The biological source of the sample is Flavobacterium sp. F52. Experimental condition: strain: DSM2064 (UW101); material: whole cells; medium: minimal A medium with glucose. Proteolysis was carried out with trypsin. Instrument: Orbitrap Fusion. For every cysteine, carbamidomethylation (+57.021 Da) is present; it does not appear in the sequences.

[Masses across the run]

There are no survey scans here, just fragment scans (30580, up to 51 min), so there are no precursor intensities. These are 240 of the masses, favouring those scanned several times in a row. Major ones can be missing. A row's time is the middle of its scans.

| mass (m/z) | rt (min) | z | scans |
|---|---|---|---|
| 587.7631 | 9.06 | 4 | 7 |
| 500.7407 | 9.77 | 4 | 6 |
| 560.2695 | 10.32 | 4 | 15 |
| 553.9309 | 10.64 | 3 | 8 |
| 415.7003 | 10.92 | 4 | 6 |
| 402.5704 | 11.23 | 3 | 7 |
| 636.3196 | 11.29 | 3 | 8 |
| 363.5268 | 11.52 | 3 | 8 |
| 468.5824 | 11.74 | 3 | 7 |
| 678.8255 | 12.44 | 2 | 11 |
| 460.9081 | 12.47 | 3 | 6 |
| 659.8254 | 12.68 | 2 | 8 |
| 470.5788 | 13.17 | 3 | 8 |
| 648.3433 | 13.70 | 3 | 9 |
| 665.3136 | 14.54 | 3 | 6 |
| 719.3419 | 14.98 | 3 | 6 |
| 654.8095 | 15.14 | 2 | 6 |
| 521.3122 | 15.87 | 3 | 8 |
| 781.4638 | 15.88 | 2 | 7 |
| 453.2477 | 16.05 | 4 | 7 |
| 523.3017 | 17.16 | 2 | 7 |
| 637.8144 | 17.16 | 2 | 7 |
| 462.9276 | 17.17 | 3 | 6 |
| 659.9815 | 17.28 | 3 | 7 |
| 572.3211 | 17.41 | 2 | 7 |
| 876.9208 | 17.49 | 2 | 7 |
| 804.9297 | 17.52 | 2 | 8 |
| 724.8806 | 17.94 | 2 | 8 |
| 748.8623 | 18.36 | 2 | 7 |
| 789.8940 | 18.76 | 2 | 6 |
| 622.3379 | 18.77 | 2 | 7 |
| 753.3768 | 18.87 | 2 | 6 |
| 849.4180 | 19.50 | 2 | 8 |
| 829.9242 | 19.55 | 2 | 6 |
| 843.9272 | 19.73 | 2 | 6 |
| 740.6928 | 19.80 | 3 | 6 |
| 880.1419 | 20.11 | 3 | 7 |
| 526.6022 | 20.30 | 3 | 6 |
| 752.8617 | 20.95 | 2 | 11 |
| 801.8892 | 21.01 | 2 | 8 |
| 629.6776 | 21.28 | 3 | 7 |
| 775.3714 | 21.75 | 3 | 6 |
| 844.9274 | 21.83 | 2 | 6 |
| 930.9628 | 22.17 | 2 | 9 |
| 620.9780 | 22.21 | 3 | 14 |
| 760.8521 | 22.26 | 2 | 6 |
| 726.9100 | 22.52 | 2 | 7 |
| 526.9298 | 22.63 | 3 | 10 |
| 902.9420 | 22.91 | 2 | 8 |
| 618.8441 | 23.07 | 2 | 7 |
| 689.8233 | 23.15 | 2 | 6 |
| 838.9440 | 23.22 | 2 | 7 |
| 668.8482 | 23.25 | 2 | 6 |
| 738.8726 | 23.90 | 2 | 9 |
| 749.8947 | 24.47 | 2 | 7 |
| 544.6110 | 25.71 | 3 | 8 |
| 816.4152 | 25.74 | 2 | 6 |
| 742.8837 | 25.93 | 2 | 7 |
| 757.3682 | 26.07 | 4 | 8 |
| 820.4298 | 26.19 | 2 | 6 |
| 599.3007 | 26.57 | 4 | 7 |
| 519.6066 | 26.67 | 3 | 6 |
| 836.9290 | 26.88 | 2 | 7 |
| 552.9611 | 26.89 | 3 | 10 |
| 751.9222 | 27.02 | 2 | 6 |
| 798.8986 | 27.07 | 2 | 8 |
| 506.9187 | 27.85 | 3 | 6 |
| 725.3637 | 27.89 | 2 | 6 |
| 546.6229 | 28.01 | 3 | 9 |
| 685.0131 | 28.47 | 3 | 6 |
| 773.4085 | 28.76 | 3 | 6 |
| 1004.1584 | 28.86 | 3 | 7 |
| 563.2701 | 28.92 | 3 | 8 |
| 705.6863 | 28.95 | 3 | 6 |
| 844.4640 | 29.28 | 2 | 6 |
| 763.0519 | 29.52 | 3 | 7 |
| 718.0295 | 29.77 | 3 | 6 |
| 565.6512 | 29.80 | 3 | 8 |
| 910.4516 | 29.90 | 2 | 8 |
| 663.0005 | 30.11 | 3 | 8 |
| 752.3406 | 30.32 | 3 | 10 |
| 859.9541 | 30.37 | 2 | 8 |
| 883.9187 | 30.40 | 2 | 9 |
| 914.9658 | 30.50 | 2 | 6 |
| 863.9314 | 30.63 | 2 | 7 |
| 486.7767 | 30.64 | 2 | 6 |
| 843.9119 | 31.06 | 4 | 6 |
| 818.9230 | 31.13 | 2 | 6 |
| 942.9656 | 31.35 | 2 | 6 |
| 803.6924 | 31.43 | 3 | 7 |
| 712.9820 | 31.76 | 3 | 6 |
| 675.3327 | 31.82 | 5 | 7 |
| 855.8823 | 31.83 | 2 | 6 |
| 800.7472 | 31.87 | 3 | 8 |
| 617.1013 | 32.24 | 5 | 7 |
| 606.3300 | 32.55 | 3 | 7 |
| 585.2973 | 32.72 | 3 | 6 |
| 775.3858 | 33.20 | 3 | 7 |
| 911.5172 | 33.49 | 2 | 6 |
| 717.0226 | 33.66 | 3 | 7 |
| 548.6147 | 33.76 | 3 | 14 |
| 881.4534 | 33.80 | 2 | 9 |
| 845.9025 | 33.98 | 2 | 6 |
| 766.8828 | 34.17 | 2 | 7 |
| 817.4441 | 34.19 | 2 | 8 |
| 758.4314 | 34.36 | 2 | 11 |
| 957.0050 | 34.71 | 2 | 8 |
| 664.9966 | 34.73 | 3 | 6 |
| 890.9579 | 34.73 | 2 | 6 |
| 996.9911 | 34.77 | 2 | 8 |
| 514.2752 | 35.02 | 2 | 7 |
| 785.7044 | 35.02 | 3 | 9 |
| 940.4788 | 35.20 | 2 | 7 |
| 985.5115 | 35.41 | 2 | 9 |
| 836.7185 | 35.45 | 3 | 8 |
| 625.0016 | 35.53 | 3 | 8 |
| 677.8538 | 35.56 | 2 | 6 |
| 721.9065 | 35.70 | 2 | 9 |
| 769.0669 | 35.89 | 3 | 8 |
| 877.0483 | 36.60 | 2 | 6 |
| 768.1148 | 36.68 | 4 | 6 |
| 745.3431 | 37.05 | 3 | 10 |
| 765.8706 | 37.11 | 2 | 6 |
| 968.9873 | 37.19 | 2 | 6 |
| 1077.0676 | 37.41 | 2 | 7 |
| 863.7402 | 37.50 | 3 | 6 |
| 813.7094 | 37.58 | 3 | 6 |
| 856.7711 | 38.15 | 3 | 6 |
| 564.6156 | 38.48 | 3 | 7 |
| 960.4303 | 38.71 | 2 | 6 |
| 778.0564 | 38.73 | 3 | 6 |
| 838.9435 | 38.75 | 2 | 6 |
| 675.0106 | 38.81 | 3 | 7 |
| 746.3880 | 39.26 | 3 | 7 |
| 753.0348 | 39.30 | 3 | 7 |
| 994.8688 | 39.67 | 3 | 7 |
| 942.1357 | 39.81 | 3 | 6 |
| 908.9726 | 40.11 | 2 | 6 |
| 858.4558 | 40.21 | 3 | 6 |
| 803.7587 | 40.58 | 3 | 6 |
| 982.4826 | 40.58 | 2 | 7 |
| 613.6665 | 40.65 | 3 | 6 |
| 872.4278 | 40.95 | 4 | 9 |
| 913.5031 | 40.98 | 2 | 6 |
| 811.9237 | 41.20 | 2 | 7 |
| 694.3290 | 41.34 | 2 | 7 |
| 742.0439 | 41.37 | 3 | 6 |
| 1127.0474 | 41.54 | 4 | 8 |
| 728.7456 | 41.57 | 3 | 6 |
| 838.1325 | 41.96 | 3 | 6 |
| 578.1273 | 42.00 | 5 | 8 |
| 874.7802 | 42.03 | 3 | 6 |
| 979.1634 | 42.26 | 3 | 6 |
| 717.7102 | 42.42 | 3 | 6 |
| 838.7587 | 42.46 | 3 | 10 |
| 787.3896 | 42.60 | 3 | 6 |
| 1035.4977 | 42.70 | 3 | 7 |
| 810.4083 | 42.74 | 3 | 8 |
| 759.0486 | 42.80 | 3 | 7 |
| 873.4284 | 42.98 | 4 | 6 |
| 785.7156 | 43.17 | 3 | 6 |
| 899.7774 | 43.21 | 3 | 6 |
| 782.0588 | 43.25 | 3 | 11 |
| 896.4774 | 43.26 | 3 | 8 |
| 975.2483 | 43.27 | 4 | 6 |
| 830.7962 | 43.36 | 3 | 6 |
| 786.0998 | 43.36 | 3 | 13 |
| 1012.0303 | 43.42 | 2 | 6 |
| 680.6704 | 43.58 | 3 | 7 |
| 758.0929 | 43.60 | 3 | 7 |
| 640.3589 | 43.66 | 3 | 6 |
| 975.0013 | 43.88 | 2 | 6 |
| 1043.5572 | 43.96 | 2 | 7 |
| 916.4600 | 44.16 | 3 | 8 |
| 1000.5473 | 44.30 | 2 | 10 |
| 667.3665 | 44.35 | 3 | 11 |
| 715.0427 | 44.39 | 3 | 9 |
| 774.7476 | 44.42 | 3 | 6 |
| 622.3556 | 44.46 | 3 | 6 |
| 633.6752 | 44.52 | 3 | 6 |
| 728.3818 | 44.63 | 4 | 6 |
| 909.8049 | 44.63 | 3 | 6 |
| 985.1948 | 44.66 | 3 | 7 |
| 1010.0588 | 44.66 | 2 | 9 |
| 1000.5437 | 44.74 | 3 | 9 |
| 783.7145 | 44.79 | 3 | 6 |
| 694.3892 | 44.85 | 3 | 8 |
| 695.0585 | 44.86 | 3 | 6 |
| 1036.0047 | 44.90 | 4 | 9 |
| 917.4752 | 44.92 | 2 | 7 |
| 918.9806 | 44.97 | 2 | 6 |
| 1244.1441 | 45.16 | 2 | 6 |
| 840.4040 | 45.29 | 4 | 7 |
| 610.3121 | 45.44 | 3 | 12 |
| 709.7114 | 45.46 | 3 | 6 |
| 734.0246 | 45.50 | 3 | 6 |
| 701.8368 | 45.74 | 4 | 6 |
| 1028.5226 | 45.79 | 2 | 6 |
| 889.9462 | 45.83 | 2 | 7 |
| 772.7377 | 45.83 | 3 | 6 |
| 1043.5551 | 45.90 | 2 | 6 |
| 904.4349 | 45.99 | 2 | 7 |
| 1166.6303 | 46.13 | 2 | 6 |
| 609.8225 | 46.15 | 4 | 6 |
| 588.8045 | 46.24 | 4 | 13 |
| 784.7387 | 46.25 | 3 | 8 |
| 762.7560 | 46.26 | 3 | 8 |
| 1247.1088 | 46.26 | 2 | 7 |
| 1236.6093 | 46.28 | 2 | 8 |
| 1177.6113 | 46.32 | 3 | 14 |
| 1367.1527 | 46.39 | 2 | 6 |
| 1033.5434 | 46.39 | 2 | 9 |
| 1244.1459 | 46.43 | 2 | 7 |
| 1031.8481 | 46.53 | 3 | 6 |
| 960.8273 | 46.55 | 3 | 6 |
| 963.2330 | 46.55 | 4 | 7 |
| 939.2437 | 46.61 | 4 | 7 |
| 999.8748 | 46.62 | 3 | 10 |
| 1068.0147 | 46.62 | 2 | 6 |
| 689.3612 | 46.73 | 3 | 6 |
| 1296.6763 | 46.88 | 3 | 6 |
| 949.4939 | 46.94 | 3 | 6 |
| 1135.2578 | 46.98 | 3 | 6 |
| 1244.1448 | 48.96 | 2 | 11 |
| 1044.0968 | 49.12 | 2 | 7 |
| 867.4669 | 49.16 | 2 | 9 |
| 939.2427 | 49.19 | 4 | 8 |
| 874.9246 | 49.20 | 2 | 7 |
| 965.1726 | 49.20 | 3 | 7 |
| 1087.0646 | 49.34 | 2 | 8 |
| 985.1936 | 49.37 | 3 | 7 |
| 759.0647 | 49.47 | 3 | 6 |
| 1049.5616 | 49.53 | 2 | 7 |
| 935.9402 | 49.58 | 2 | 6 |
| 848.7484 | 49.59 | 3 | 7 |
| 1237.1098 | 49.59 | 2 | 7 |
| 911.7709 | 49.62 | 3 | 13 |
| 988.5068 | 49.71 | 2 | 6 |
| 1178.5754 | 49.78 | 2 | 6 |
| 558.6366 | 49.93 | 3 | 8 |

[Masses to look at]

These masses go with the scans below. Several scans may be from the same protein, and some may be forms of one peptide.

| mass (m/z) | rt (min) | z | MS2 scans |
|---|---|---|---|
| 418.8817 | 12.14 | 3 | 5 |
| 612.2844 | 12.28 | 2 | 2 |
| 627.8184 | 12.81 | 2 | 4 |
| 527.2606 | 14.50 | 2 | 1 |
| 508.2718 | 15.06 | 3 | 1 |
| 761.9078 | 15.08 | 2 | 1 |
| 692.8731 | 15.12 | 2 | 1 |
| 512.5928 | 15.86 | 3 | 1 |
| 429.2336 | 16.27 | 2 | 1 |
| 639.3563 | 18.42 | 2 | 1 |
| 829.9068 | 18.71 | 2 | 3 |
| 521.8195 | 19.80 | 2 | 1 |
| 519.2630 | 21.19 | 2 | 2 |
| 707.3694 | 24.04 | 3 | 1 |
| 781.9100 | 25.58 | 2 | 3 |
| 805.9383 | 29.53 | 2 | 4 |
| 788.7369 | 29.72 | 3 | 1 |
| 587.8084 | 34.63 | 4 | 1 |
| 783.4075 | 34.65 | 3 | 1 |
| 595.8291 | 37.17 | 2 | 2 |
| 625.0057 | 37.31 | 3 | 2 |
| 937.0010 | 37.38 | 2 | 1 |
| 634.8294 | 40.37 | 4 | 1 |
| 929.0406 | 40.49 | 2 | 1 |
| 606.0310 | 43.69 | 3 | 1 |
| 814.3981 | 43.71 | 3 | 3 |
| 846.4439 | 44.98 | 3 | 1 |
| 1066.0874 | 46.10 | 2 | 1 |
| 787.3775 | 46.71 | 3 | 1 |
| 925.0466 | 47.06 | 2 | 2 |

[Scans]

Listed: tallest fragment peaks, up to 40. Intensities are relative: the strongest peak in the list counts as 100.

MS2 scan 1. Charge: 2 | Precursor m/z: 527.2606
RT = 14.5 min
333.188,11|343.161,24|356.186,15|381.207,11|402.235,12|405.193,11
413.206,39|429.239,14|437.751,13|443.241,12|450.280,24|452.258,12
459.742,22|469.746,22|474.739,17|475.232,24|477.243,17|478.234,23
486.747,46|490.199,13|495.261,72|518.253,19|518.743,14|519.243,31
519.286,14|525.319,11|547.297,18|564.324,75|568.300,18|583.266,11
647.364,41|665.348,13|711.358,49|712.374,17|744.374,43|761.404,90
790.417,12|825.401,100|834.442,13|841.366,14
Interpreted peaks: y3 at 450.28, y4 at 564.32, y5 at 711.36, y5++ at 356.19, y6 at 825.40, y6++ at 413.21, y7++ at 469.75, b3 at 343.16, b4 at 490.20, y4-NH3 at 547.30, y5-CH4SO at 647.36, y6-CH4SO at 761.40, y6-CH4SO++ at 381.21, y7-CH4SO++ at 437.75, precursor-CH4SO++ at 495.26, precursor-H2O++ at 518.25, precursor-NH3++ at 518.74
Putative IDs:
- DLNM[+15.9949]NFKR: 99%

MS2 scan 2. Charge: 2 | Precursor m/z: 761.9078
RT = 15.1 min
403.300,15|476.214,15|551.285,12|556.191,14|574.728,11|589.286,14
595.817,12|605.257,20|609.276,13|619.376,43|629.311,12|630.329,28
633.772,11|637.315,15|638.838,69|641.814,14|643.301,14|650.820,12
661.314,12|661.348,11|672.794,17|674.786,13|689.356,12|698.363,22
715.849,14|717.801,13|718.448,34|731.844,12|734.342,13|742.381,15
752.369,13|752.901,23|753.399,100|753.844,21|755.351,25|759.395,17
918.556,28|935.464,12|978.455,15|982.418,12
Interpreted peaks: y3 at 403.30, y5 at 619.38, y6 at 718.45, y8 at 918.56, y11++ at 638.84, b4 at 476.21, b5 at 605.26, y11-NH3++ at 630.33, precursor-H2O++ at 752.90, precursor-NH3++ at 753.40
Putative IDs:
- FVDNESIVTDKKK: 99%

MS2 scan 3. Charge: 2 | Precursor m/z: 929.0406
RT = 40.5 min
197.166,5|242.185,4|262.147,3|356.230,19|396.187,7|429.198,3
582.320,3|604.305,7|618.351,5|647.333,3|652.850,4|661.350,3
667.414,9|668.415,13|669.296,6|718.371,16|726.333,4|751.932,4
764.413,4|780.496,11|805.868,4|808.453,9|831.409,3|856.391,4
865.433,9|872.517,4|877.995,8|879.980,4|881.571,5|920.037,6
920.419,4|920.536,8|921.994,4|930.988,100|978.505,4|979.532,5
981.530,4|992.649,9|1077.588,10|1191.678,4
Interpreted peaks: y7 at 661.35, y8 at 718.37, y9 at 865.43, y11 at 1077.59, y16++ at 808.45, b2 at 242.19, b3 at 356.23, b6 at 667.41, b7 at 780.50, b9 at 992.65, precursor-H2O++ at 920.04, precursor-NH3++ at 920.54
Putative IDs:
- LKNPTIIVIFGGTGDLAK: 90%

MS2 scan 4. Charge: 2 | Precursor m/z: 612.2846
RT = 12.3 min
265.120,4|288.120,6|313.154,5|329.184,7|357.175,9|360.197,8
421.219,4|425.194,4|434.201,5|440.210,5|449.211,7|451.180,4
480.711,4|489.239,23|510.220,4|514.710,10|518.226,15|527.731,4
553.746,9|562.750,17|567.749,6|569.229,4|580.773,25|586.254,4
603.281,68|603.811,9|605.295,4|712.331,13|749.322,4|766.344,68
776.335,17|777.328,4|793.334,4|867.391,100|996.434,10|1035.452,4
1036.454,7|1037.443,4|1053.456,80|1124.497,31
Interpreted peaks: y3 at 360.20, y4 at 489.24, y5 at 603.28, y6 at 766.34, y7 at 867.39, y7++ at 434.20, y8 at 996.43, y9 at 1053.46, y10 at 1124.50, y10++ at 562.75, b4 at 357.18, y5-NH3 at 586.25, y6-NH3 at 749.32, y7-H2O++ at 425.19, y9-H2O at 1035.45, y9-H2O++ at 518.23, y10-H2O++ at 553.75, b5-H2O at 440.21, int(GET) at 288.12, int(GETY) at 451.18
Putative IDs:
- VAGETYNENAR: 99%

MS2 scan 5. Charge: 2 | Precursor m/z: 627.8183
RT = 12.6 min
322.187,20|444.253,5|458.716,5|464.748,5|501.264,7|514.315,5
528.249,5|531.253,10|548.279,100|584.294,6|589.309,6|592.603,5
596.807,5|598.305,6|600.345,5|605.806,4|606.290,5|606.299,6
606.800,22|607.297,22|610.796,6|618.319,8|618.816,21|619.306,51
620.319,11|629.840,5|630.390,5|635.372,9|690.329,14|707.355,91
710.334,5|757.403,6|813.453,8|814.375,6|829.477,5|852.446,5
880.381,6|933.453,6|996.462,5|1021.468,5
Interpreted peaks: y2 at 322.19, y4 at 548.28, b6 at 707.36, b8 at 933.45, y4-NH3 at 531.25, b6-NH3 at 690.33, b8-NH3++ at 458.72, precursor-H2O++ at 618.82, precursor-NH3++ at 619.31
Putative IDs:
- RLHGQDPEFR: 60%
- anything else: 40%

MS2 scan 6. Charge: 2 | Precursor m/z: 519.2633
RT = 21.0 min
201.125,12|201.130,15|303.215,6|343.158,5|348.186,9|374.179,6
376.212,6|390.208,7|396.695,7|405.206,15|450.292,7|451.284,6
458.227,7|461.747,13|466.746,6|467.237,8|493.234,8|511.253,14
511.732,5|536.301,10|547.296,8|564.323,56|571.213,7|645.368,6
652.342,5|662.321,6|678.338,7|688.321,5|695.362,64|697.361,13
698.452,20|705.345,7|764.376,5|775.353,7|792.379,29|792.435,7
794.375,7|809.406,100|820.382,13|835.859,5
Relative to scan 1, the neutral mass is about 15.99 Da lighter. Shared peaks include that scan's b3 and y4. Shifted by that mass, divided by the ion's charge: scan 1's y5 to 695.36, y5++ to 348.19, y6 to 809.41, y6++ to 405.21, y7++ to 461.75.
Interpreted peaks: y2 at 303.22, y4 at 564.32, y5 at 695.36, y5++ at 348.19, y6 at 809.41, y6++ at 405.21, y7++ at 461.75, b3 at 343.16, y4-NH3 at 547.30, y5-NH3 at 678.34, y6-NH3 at 792.38, y6-NH3++ at 396.70, b5-NH3 at 571.21, a2 at 201.13
Putative IDs:
- DLNMNFKR: 99%

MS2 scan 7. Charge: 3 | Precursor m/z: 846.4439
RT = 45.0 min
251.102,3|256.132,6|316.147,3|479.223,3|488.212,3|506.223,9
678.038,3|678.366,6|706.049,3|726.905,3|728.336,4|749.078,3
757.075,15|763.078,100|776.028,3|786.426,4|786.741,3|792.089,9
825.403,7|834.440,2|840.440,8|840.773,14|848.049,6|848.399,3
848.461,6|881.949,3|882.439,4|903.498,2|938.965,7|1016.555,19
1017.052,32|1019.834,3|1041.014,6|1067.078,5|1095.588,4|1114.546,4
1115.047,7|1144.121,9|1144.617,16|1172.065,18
Interpreted peaks: y15++ at 903.50, y17++ at 1016.56, y18++ at 1067.08, y19++ at 1095.59, y20++ at 1144.12, y20+++ at 763.08, y21+++ at 792.09, b2 at 251.10, b5 at 506.22, b5-H2O at 488.21, precursor-H2O+++ at 840.44, precursor-NH3+++ at 840.77, y17++ M+1 at 1017.05, y20++ M+1 at 1144.62
Putative IDs:
- YSPGTPEIEIFTENVKDMILIK: 60%
- anything else: 40%

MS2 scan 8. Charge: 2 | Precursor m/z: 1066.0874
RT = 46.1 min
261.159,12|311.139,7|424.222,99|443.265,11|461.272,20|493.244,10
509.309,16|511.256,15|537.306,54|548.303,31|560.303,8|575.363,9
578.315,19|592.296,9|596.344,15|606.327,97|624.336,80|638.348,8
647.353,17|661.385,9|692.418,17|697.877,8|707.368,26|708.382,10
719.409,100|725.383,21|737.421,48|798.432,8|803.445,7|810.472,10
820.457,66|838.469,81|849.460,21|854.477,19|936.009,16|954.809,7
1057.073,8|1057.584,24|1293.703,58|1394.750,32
Interpreted peaks: y4 at 461.27, y5 at 548.30, y6 at 661.39, y8 at 849.46, y12 at 1293.70, y12++ at 647.35, y13 at 1394.75, y13++ at 697.88, y16++ at 854.48, y17++ at 936.01, b2 at 261.16, b3 at 424.22, b4 at 537.31, b5 at 624.34, b6 at 737.42, b7 at 838.47, y12-H2O++ at 638.35, b5-H2O at 606.33, b6-H2O at 719.41, b7-H2O at 820.46, a4 at 509.31, a5 at 596.34, a7 at 810.47, precursor-H2O++ at 1057.07, int(FY) at 311.14, int(FYLS) at 511.26
Putative IDs:
- LFYLSITPSFISTISSNIK: 99%

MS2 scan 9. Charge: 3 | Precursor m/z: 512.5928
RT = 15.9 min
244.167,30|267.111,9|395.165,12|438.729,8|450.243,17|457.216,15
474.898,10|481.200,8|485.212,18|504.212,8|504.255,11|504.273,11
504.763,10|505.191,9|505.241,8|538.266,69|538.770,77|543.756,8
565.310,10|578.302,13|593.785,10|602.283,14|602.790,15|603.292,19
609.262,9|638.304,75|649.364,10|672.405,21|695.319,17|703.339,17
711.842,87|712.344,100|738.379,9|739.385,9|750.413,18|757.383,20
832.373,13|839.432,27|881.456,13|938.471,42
Interpreted peaks: y2 at 244.17, y5 at 649.36, y6 at 750.41, y7 at 881.46, y8 at 938.47, y9++ at 538.27, y10++ at 602.79, y11++ at 638.30, y12++ at 711.84, y12+++ at 474.90, y10-H2O++ at 593.79, y12-NH3++ at 703.34, int(AEHG) at 395.17, int(FAEH) at 485.21, y9++ M+1 at 538.77, y10++ M+1 at 603.29, y12++ M+1 at 712.34
Putative IDs:
- IFAEHGMTYKNPK: 99%

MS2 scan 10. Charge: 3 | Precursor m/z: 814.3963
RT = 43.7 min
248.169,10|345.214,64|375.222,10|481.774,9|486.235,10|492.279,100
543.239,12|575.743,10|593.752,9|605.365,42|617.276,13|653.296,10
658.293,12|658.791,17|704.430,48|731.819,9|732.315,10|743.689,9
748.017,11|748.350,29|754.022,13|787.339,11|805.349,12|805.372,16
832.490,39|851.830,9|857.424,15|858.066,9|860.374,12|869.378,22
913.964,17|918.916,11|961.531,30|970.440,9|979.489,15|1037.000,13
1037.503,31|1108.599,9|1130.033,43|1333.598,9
Interpreted peaks: y3 at 345.21, y4 at 492.28, y5 at 605.37, y6 at 704.43, y7 at 832.49, y8 at 961.53, y9 at 1108.60, b10++ at 543.24, b12 at 1333.60, b14++ at 805.35, b15++ at 869.38, b16++ at 918.92, b12-H2O++ at 658.29, b13-H2O++ at 731.82, b15-H2O++ at 860.37, b12-H2O++ M+1 at 658.79, b13-H2O++ M+1 at 732.32
Putative IDs:
- TDTEAEHLSTTFFEQVLFPTK: 90%

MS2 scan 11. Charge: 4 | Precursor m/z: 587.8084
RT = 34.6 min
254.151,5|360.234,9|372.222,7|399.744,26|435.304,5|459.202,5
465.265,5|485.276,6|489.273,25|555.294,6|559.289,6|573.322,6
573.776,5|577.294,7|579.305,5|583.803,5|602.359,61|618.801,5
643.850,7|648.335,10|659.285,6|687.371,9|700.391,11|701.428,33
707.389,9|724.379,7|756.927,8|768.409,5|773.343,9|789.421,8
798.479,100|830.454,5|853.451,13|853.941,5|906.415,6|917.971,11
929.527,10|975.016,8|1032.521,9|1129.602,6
Interpreted peaks: y3 at 360.23, y4 at 489.27, y5 at 602.36, y6 at 701.43, y7 at 798.48, y7++ at 399.74, y8 at 929.53, y8++ at 465.27, y10 at 1129.60, y13++ at 707.39, y15++ at 853.45, y16++ at 917.97
Putative IDs:
- LATDLEEYGKVEAMPVLEGKR: 99%

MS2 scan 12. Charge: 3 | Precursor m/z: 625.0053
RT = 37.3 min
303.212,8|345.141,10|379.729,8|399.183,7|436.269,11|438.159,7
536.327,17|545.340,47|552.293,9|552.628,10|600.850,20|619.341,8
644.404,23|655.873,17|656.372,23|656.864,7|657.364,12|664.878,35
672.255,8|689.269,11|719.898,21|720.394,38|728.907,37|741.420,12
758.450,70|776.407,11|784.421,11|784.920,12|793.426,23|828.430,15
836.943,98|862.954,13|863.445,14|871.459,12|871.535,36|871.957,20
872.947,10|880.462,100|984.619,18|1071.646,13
Interpreted peaks: y2 at 303.21, y4 at 545.34, y5 at 644.40, y6 at 758.45, y6++ at 379.73, y7 at 871.54, y7++ at 436.27, y8 at 984.62, y9 at 1071.65, y9++ at 536.33, y10++ at 600.85, y11++ at 664.88, y12++ at 728.91, y13++ at 793.43, y14++ at 836.94, y15++ at 880.46, y6-NH3 at 741.42, y11-H2O++ at 655.87, y11-NH3++ at 656.37, y12-H2O++ at 719.90, y12-NH3++ at 720.39, y13-H2O++ at 784.42, y13-NH3++ at 784.92, y14-NH3++ at 828.43, y15-H2O++ at 871.46, y15-NH3++ at 871.96, b4-H2O at 399.18, int(SEQ) at 345.14
Putative IDs:
- LSSEQQESLLNVLEKR: 99%

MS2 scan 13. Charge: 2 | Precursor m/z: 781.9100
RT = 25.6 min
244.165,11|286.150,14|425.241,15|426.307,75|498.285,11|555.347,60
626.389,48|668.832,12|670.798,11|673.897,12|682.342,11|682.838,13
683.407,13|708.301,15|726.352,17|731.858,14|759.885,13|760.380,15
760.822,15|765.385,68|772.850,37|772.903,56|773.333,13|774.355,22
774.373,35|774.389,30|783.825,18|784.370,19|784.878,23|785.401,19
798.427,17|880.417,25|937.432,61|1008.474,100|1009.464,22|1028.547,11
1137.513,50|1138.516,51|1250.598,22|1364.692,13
Interpreted peaks: y6 at 765.39, y7 at 880.42, y8 at 937.43, y9 at 1008.47, y10 at 1137.51, y11 at 1250.60, y12++ at 682.34, b4 at 426.31, b5 at 555.35, b6 at 626.39, b7 at 683.41, b8 at 798.43, y2-NH3 at 286.15, precursor-H2O++ at 772.90, y12++ M+1 at 682.84, y10 M+1 at 1138.52
Putative IDs:
- KALLEAGDYEGLQR: 99%

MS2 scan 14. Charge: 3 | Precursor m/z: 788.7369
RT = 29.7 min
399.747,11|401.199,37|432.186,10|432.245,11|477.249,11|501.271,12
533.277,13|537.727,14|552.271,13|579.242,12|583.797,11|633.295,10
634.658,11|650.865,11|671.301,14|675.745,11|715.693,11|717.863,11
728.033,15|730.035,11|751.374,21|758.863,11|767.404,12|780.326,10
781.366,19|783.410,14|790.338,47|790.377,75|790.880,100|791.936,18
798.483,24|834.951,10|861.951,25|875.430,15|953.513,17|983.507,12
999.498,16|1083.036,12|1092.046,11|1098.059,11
Interpreted peaks: y7 at 798.48, y7++ at 399.75, b4 at 401.20, b10-NH3++ at 552.27
Putative IDs:
- LATDLEEYGKVEAM[+15.9949]PVLEGKR: 60%
- anything else: 40%

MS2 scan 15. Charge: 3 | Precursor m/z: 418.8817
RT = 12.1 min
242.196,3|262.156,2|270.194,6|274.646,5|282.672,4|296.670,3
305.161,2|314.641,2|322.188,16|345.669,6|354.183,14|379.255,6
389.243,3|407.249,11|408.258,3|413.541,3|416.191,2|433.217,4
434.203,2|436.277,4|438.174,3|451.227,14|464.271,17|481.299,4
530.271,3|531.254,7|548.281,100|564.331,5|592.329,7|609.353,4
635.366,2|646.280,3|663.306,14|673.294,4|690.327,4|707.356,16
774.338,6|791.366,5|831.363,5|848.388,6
Interpreted peaks: y2 at 322.19, y3 at 451.23, y4 at 548.28, y4++ at 274.65, y5 at 663.31, y6 at 791.37, y7 at 848.39, b2 at 270.19, b3 at 407.25, b4 at 464.27, b5 at 592.33, b5++ at 296.67, b6 at 707.36, b6++ at 354.18, y2-NH3 at 305.16, y3-H2O at 433.22, y3-NH3 at 434.20, y4-H2O at 530.27, y4-NH3 at 531.25, y5-NH3 at 646.28, y6-NH3 at 774.34, y7-NH3 at 831.36, b3-H2O at 389.24, b6-NH3 at 690.33, b6-NH3++ at 345.67, a2 at 242.20, a3 at 379.26, a4 at 436.28, a5 at 564.33, int(HGQD) at 438.17
Putative IDs:
- RLHGQDPEFR: 99%

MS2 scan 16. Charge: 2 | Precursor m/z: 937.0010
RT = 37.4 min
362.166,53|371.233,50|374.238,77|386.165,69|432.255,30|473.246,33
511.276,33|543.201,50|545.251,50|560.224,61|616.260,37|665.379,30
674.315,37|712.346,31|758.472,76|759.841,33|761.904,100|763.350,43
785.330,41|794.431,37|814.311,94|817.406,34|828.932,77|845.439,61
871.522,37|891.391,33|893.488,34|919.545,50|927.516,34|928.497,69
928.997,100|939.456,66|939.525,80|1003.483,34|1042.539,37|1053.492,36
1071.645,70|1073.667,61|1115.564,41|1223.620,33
Interpreted peaks: y3 at 432.26, y7 at 871.52, y9 at 1071.65, b5 at 545.25, b10 at 1115.56, b7-NH3 at 785.33, precursor-NH3++ at 928.50, precursor-NH3++ M+1 at 929.00
Putative IDs:
- LSSEQQESLLNVLEKR: 90%

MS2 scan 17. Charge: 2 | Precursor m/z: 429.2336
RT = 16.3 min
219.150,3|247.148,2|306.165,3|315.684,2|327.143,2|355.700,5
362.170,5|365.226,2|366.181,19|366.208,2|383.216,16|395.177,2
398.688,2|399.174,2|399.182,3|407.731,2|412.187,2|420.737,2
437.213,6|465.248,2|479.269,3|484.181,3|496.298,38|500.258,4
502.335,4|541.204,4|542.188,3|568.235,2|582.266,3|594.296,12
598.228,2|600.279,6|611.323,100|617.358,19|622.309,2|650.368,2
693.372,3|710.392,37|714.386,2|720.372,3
Interpreted peaks: y3 at 383.22, y4 at 496.30, y5 at 611.32, y5++ at 306.17, y6 at 710.39, y6++ at 355.70, b3 at 362.17, y4-NH3 at 479.27, y6-NH3 at 693.37, b5-H2O at 594.30, a2 at 219.15, int(DLHA) at 437.21, int(VDLH) at 465.25
Putative IDs:
- FVDLHAR: 99%

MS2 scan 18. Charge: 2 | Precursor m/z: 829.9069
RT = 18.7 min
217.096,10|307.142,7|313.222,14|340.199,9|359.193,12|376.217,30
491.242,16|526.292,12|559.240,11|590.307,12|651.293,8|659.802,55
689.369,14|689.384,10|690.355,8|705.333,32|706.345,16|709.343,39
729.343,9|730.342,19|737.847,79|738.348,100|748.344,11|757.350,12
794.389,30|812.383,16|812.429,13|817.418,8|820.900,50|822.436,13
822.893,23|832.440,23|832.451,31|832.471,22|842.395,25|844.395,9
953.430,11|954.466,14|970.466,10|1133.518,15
Interpreted peaks: y3 at 376.22, y4 at 491.24, y5 at 590.31, y6 at 705.33, y7 at 842.40, y8 at 970.47, y9 at 1133.52, y11++ at 659.80, y12++ at 709.34, y13++ at 737.85, y14++ at 794.39, b6 at 526.29, b7 at 689.37, b8 at 817.42, b9 at 954.47, b13++ at 706.35, y3-NH3 at 359.19, y8-NH3 at 953.43, y11-NH3++ at 651.29, y13-NH3++ at 729.34, b14-NH3++ at 748.34, precursor-H2O++ at 820.90, y13++ M+1 at 738.35
Putative IDs:
- AIGVGQYQHDVDQTK: 99%

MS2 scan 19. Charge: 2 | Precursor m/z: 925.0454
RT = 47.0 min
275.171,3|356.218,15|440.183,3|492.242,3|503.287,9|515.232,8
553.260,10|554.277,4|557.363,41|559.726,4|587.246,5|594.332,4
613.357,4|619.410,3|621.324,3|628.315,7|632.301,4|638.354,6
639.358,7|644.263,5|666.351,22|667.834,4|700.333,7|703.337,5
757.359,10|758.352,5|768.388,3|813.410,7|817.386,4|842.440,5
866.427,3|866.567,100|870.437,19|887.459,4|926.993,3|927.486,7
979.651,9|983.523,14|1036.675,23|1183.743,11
Interpreted peaks: y5 at 557.36, y8 at 866.57, y9 at 979.65, y10 at 1036.68, y11 at 1183.74, b3 at 356.22, b4 at 503.29, b5 at 666.35, b6 at 813.41, b7 at 870.44, b8 at 983.52, a5 at 638.35, a7 at 842.44, int(EFY) at 440.18, int(FYFG) at 515.23, int(EFYF) at 587.25
Putative IDs:
- ILEFYFGIPIVPVITK: 90%

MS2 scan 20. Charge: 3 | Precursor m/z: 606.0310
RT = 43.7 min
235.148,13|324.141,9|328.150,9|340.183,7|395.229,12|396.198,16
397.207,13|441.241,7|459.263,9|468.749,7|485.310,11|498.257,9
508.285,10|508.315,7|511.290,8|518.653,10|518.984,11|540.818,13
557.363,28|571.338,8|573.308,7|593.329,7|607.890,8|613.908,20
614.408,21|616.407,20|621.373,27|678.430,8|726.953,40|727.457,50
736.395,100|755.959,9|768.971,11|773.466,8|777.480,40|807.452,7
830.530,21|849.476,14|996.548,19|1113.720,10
Interpreted peaks: y5 at 616.41, y7 at 830.53, y10 at 1113.72, y10++ at 557.36, y11++ at 613.91, y12++ at 678.43, y13++ at 726.95, y14++ at 777.48, y14+++ at 518.65, y14-NH3++ at 768.97, a2 at 235.15, int(TPE) at 328.15, int(PEIG) at 397.21, y14+++ M+1 at 518.98, y11++ M+1 at 614.41, y13++ M+1 at 727.46
Putative IDs:
- YVTPEIGLLTLKDIIK: 90%
Looks chimeric with: DVFIDLLGYR/2 at m/z 605.83, with y4 at 508.29, y5 at 621.37, y6 at 736.40, y7 at 849.48, y8 at 996.55

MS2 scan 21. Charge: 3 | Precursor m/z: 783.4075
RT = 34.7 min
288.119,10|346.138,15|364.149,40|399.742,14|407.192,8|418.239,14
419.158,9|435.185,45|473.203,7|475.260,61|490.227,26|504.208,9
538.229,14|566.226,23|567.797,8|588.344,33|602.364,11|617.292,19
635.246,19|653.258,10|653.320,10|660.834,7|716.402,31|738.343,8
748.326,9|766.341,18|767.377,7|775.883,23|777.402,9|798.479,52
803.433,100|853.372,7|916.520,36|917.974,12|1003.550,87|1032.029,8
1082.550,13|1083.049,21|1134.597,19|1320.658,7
The same neutral mass as scan 11, in a different charge state and at about the same time. Recurring here: that scan's y5, y7, y7++ and y16++.
Interpreted peaks: y5 at 602.36, y7 at 798.48, y7++ at 399.74, y16++ at 917.97, y18++ at 1032.03, y19++ at 1082.55, b14++ at 775.88, precursor-H2O+++ at 777.40, y19++ M+1 at 1083.05
Putative IDs:
- LATDLEEYGKVEAMPVLEGKR: 90%

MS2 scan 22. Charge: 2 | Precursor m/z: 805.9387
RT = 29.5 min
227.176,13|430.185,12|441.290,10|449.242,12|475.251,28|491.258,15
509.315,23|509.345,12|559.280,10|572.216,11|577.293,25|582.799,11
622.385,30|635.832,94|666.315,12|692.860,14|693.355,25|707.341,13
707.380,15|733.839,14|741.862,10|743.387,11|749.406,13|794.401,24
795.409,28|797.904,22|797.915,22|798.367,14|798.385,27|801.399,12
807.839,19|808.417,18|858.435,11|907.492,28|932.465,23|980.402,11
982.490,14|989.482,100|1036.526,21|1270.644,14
Interpreted peaks: y4 at 475.25, y8 at 932.47, y9 at 989.48, y12 at 1270.64, y12++ at 635.83, y13++ at 692.86, y14++ at 749.41, b2 at 227.18, b5 at 509.32, b6 at 622.39, y7-NH3 at 801.40
Putative IDs:
- LLNPAIGNETLQEAK: 99%
Looks chimeric with: LYTAQELSAM[+15.9949]TLQK/2 at m/z 806.91, with b4 at 449.24, b5 at 577.29, y7 at 794.40, y8 at 907.49, y9 at 1036.53

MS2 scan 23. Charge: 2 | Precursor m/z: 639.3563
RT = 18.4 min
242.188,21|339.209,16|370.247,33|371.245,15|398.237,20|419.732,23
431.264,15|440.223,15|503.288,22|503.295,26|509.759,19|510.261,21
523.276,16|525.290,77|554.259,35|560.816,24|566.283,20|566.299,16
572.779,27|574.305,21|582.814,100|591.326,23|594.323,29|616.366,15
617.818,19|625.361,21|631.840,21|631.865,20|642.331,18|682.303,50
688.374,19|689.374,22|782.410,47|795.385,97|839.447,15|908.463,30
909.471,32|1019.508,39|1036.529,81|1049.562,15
Interpreted peaks: y5 at 682.30, y6 at 795.39, y7 at 908.46, y8 at 1036.53, y9++ at 582.81, b2 at 242.19, b3 at 370.25, b9++ at 566.30, y8-NH3 at 1019.51, y8-H2O++ at 509.76, y8-NH3++ at 510.26, y9-NH3++ at 574.31, y7 M+1 at 909.47
Putative IDs:
- LKQILENEYK: 99%

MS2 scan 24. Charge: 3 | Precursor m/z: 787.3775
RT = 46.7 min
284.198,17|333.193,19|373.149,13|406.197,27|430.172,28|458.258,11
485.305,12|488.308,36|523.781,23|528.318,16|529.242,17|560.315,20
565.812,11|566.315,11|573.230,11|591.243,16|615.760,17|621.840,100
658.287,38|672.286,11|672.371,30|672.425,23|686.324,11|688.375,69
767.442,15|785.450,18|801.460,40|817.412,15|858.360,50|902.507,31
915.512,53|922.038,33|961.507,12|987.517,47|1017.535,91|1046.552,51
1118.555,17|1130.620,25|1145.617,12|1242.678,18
Interpreted peaks: y2 at 333.19, y4 at 560.32, y5 at 688.38, y6 at 801.46, y7 at 902.51, y8 at 1017.54, y9 at 1130.62, y9++ at 565.81, b3 at 430.17, b4 at 529.24, b5 at 658.29, b7 at 858.36, int(AWD) at 373.15, y9++ M+1 at 566.32
Putative IDs:
- WDQVEEAWDAIDTIQQVWK: 99%

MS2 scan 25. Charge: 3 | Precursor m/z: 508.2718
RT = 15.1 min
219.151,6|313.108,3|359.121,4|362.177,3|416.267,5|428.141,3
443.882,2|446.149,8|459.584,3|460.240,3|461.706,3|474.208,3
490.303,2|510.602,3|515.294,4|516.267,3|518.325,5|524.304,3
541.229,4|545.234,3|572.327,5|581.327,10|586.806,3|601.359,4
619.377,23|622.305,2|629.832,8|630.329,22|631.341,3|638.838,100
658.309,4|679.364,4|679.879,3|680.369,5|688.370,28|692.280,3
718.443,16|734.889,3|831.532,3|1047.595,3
The same neutral mass as scan 2, in a different charge state and at about the same time. Recurring here: scan 2's y5, y6 and y11++.
Interpreted peaks: y4 at 518.33, y5 at 619.38, y6 at 718.44, y7 at 831.53, y7++ at 416.27, y9 at 1047.60, y9++ at 524.30, y10++ at 581.33, y11++ at 638.84, y12++ at 688.37, b3 at 362.18, b6 at 692.28, y5-H2O at 601.36, y9-H2O++ at 515.29, y10-H2O++ at 572.33, y11-H2O++ at 629.83, y11-NH3++ at 630.33, y12-H2O++ at 679.36, a2 at 219.15, int(DNE) at 359.12, int(DNES) at 446.15
Putative IDs:
- FVDNESIVTDKKK: 98%

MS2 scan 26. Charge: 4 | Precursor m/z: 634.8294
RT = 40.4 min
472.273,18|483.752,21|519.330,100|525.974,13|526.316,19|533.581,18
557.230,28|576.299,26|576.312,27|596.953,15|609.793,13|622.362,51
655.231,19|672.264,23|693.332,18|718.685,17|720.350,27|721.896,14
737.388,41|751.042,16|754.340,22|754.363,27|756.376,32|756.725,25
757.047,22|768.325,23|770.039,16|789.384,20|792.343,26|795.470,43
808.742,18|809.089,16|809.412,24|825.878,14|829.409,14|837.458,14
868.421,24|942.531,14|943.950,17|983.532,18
Interpreted peaks: y4 at 519.33, y6 at 795.47, y7 at 942.53, y18+++ at 718.69, y19+++ at 756.38, b14++ at 754.36, b15-NH3++ at 789.38, b17-H2O++ at 943.95
Putative IDs:
- IGVISNSHDNIIEDSFYIPFKK: 90%

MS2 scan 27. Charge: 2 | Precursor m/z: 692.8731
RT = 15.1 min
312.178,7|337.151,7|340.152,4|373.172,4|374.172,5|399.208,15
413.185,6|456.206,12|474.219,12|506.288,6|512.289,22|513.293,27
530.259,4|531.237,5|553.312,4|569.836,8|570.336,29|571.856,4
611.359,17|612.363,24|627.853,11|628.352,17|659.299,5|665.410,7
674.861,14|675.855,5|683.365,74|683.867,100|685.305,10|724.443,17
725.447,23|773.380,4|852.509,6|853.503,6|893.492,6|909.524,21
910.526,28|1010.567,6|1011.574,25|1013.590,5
Interpreted peaks: nothing assigned
Putative IDs: unidentified
Several fragments fit a peptide of similar m/z: EDKTGQLVLSHR/2 at m/z 691.87, with y2 at 312.18, b3 at 373.17, y3 at 399.21, b4 at 474.22, b5 at 531.24, y5 at 611.36, b6 at 659.30, y6 at 724.44, y7 at 852.51, y8 at 909.52

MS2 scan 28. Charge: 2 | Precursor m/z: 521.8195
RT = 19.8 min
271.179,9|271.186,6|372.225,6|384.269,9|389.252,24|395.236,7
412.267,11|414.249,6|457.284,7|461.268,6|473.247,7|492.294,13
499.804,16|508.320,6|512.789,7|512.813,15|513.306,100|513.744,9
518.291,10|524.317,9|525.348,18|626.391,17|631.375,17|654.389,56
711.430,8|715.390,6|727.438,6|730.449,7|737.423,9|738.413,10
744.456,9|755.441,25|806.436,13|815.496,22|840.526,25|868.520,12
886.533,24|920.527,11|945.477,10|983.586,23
Interpreted peaks: y3 at 389.25, y4 at 518.29, y5 at 631.38, y6 at 744.46, y7 at 815.50, y8 at 886.53, b4 at 412.27, b5 at 525.35, b6 at 654.39, b7 at 755.44, b8 at 868.52, y2-NH3 at 271.18, y3-NH3 at 372.23, y6-NH3 at 727.44, b4-NH3 at 395.24, b5-NH3 at 508.32, b7-H2O at 737.42, b7-NH3 at 738.41, a3 at 271.19, a4 at 384.27, a8 at 840.53, precursor-H2O++ at 512.81, precursor-NH3++ at 513.31
Putative IDs:
- RAALIETIR: 99%

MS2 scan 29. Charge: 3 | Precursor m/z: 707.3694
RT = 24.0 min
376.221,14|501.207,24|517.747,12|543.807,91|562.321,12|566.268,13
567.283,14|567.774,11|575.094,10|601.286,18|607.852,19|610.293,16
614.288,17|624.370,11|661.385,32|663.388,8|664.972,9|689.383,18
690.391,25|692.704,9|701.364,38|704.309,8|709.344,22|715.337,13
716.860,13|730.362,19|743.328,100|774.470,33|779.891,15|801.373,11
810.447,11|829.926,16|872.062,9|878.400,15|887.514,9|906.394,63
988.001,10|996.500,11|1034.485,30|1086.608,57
Interpreted peaks: y4 at 376.22, y6 at 562.32, y7 at 661.39, y8 at 774.47, y11 at 1086.61, y11++ at 543.81, y12++ at 607.85, y13++ at 689.38, y15++ at 810.45, b4 at 501.21, b5 at 614.29, b6 at 743.33, b7 at 906.39, b8 at 1034.49, b8++ at 517.75, b9++ at 566.27, b12++ at 730.36, b13++ at 779.89, b10-NH3++ at 601.29, a6 at 715.34, a7 at 878.40, precursor-H2O+++ at 701.36, int(PSQIVV) at 624.37
Putative IDs:
- RDNDLEYKPSQIVVSTGAK: 99%

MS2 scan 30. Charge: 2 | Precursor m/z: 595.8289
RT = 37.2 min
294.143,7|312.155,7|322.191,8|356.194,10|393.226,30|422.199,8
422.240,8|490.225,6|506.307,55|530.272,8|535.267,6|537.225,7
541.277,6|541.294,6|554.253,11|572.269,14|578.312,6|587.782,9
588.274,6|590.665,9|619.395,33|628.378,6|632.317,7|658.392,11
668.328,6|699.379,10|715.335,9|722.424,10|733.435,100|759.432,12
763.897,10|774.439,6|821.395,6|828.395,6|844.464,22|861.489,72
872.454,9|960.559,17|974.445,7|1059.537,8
Interpreted peaks: y2 at 322.19, y3 at 393.23, y4 at 506.31, y5 at 619.40, y6 at 733.44, y7 at 861.49, y8 at 960.56, b5 at 572.27, y7-NH3 at 844.46, b3-H2O at 312.16, b5-H2O at 554.25, b6-NH3 at 668.33, int(QNI) at 356.19
Putative IDs:
- ETVQNILAFR: 99%

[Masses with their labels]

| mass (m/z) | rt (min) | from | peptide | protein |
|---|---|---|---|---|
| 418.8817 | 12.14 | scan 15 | RLHGQDPEFR | - |
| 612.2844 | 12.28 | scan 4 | VAGETYNENAR | - |
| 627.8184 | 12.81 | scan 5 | RLHGQDPEFR (uncertain) | - |
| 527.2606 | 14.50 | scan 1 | DLNM[+15.9949]NFKR | - |
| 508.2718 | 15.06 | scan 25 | FVDNESIVTDKKK | - |
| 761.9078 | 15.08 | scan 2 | FVDNESIVTDKKK | - |
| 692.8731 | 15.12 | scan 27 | unknown | - |
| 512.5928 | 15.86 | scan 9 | IFAEHGMTYKNPK | - |
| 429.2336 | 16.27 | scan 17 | FVDLHAR | - |
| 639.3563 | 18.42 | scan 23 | LKQILENEYK | Bifunctional protein PyrR (A0A444W5I7) |
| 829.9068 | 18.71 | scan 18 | AIGVGQYQHDVDQTK | S1 motif domain-containing protein (A0ABY0LB81) |
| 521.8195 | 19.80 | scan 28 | RAALIETIR | 5'-nucleotidase (A0ABY0LTJ6) |
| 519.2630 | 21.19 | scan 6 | DLNMNFKR | - |
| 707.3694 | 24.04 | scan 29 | RDNDLEYKPSQIVVSTGAK | - |
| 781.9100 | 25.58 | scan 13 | KALLEAGDYEGLQR | rpsN2 |
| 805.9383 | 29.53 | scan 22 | LLNPAIGNETLQEAK | S1 motif domain-containing protein (A0ABY0LB81) |
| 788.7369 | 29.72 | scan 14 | LATDLEEYGKVEAM[+15.9949]PVLEGKR (uncertain) | - |
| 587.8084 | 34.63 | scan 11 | LATDLEEYGKVEAMPVLEGKR | - |
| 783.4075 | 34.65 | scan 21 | LATDLEEYGKVEAMPVLEGKR | - |
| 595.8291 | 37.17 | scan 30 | ETVQNILAFR | zwf |
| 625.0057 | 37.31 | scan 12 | LSSEQQESLLNVLEKR | - |
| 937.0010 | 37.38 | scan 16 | LSSEQQESLLNVLEKR | - |
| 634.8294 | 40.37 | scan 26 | IGVISNSHDNIIEDSFYIPFKK | - |
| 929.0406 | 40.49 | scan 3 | LKNPTIIVIFGGTGDLAK | zwf |
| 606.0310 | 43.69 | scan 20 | YVTPEIGLLTLKDIIK | S1 motif domain-containing protein (A0ABY0LB81) |
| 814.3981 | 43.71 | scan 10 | TDTEAEHLSTTFFEQVLFPTK | - |
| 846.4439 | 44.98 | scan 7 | YSPGTPEIEIFTENVKDMILIK (uncertain) | - |
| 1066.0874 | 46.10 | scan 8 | LFYLSITPSFISTISSNIK | zwf |
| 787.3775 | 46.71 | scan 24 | WDQVEEAWDAIDTIQQVWK | zwf |
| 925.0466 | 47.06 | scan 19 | ILEFYFGIPIVPVITK | - |

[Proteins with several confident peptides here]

- Scans 3, 8, 24 and 30: 4 peptides of Glucose-6-phosphate 1-dehydrogenase (zwf, A0A444VZI0, Flavobacterium anhuiense). These scans cover residues 6-23, 121-139, 191-200 and 444-462 of its 509 residues.
- Scans 18, 20 and 22: 3 peptides of S1 motif domain-containing protein (SAMN02927916_0890, A0ABY0LB81, Flavobacterium anhuiense). These scans cover residues 273-287, 450-464 and 591-606 of its 707 residues.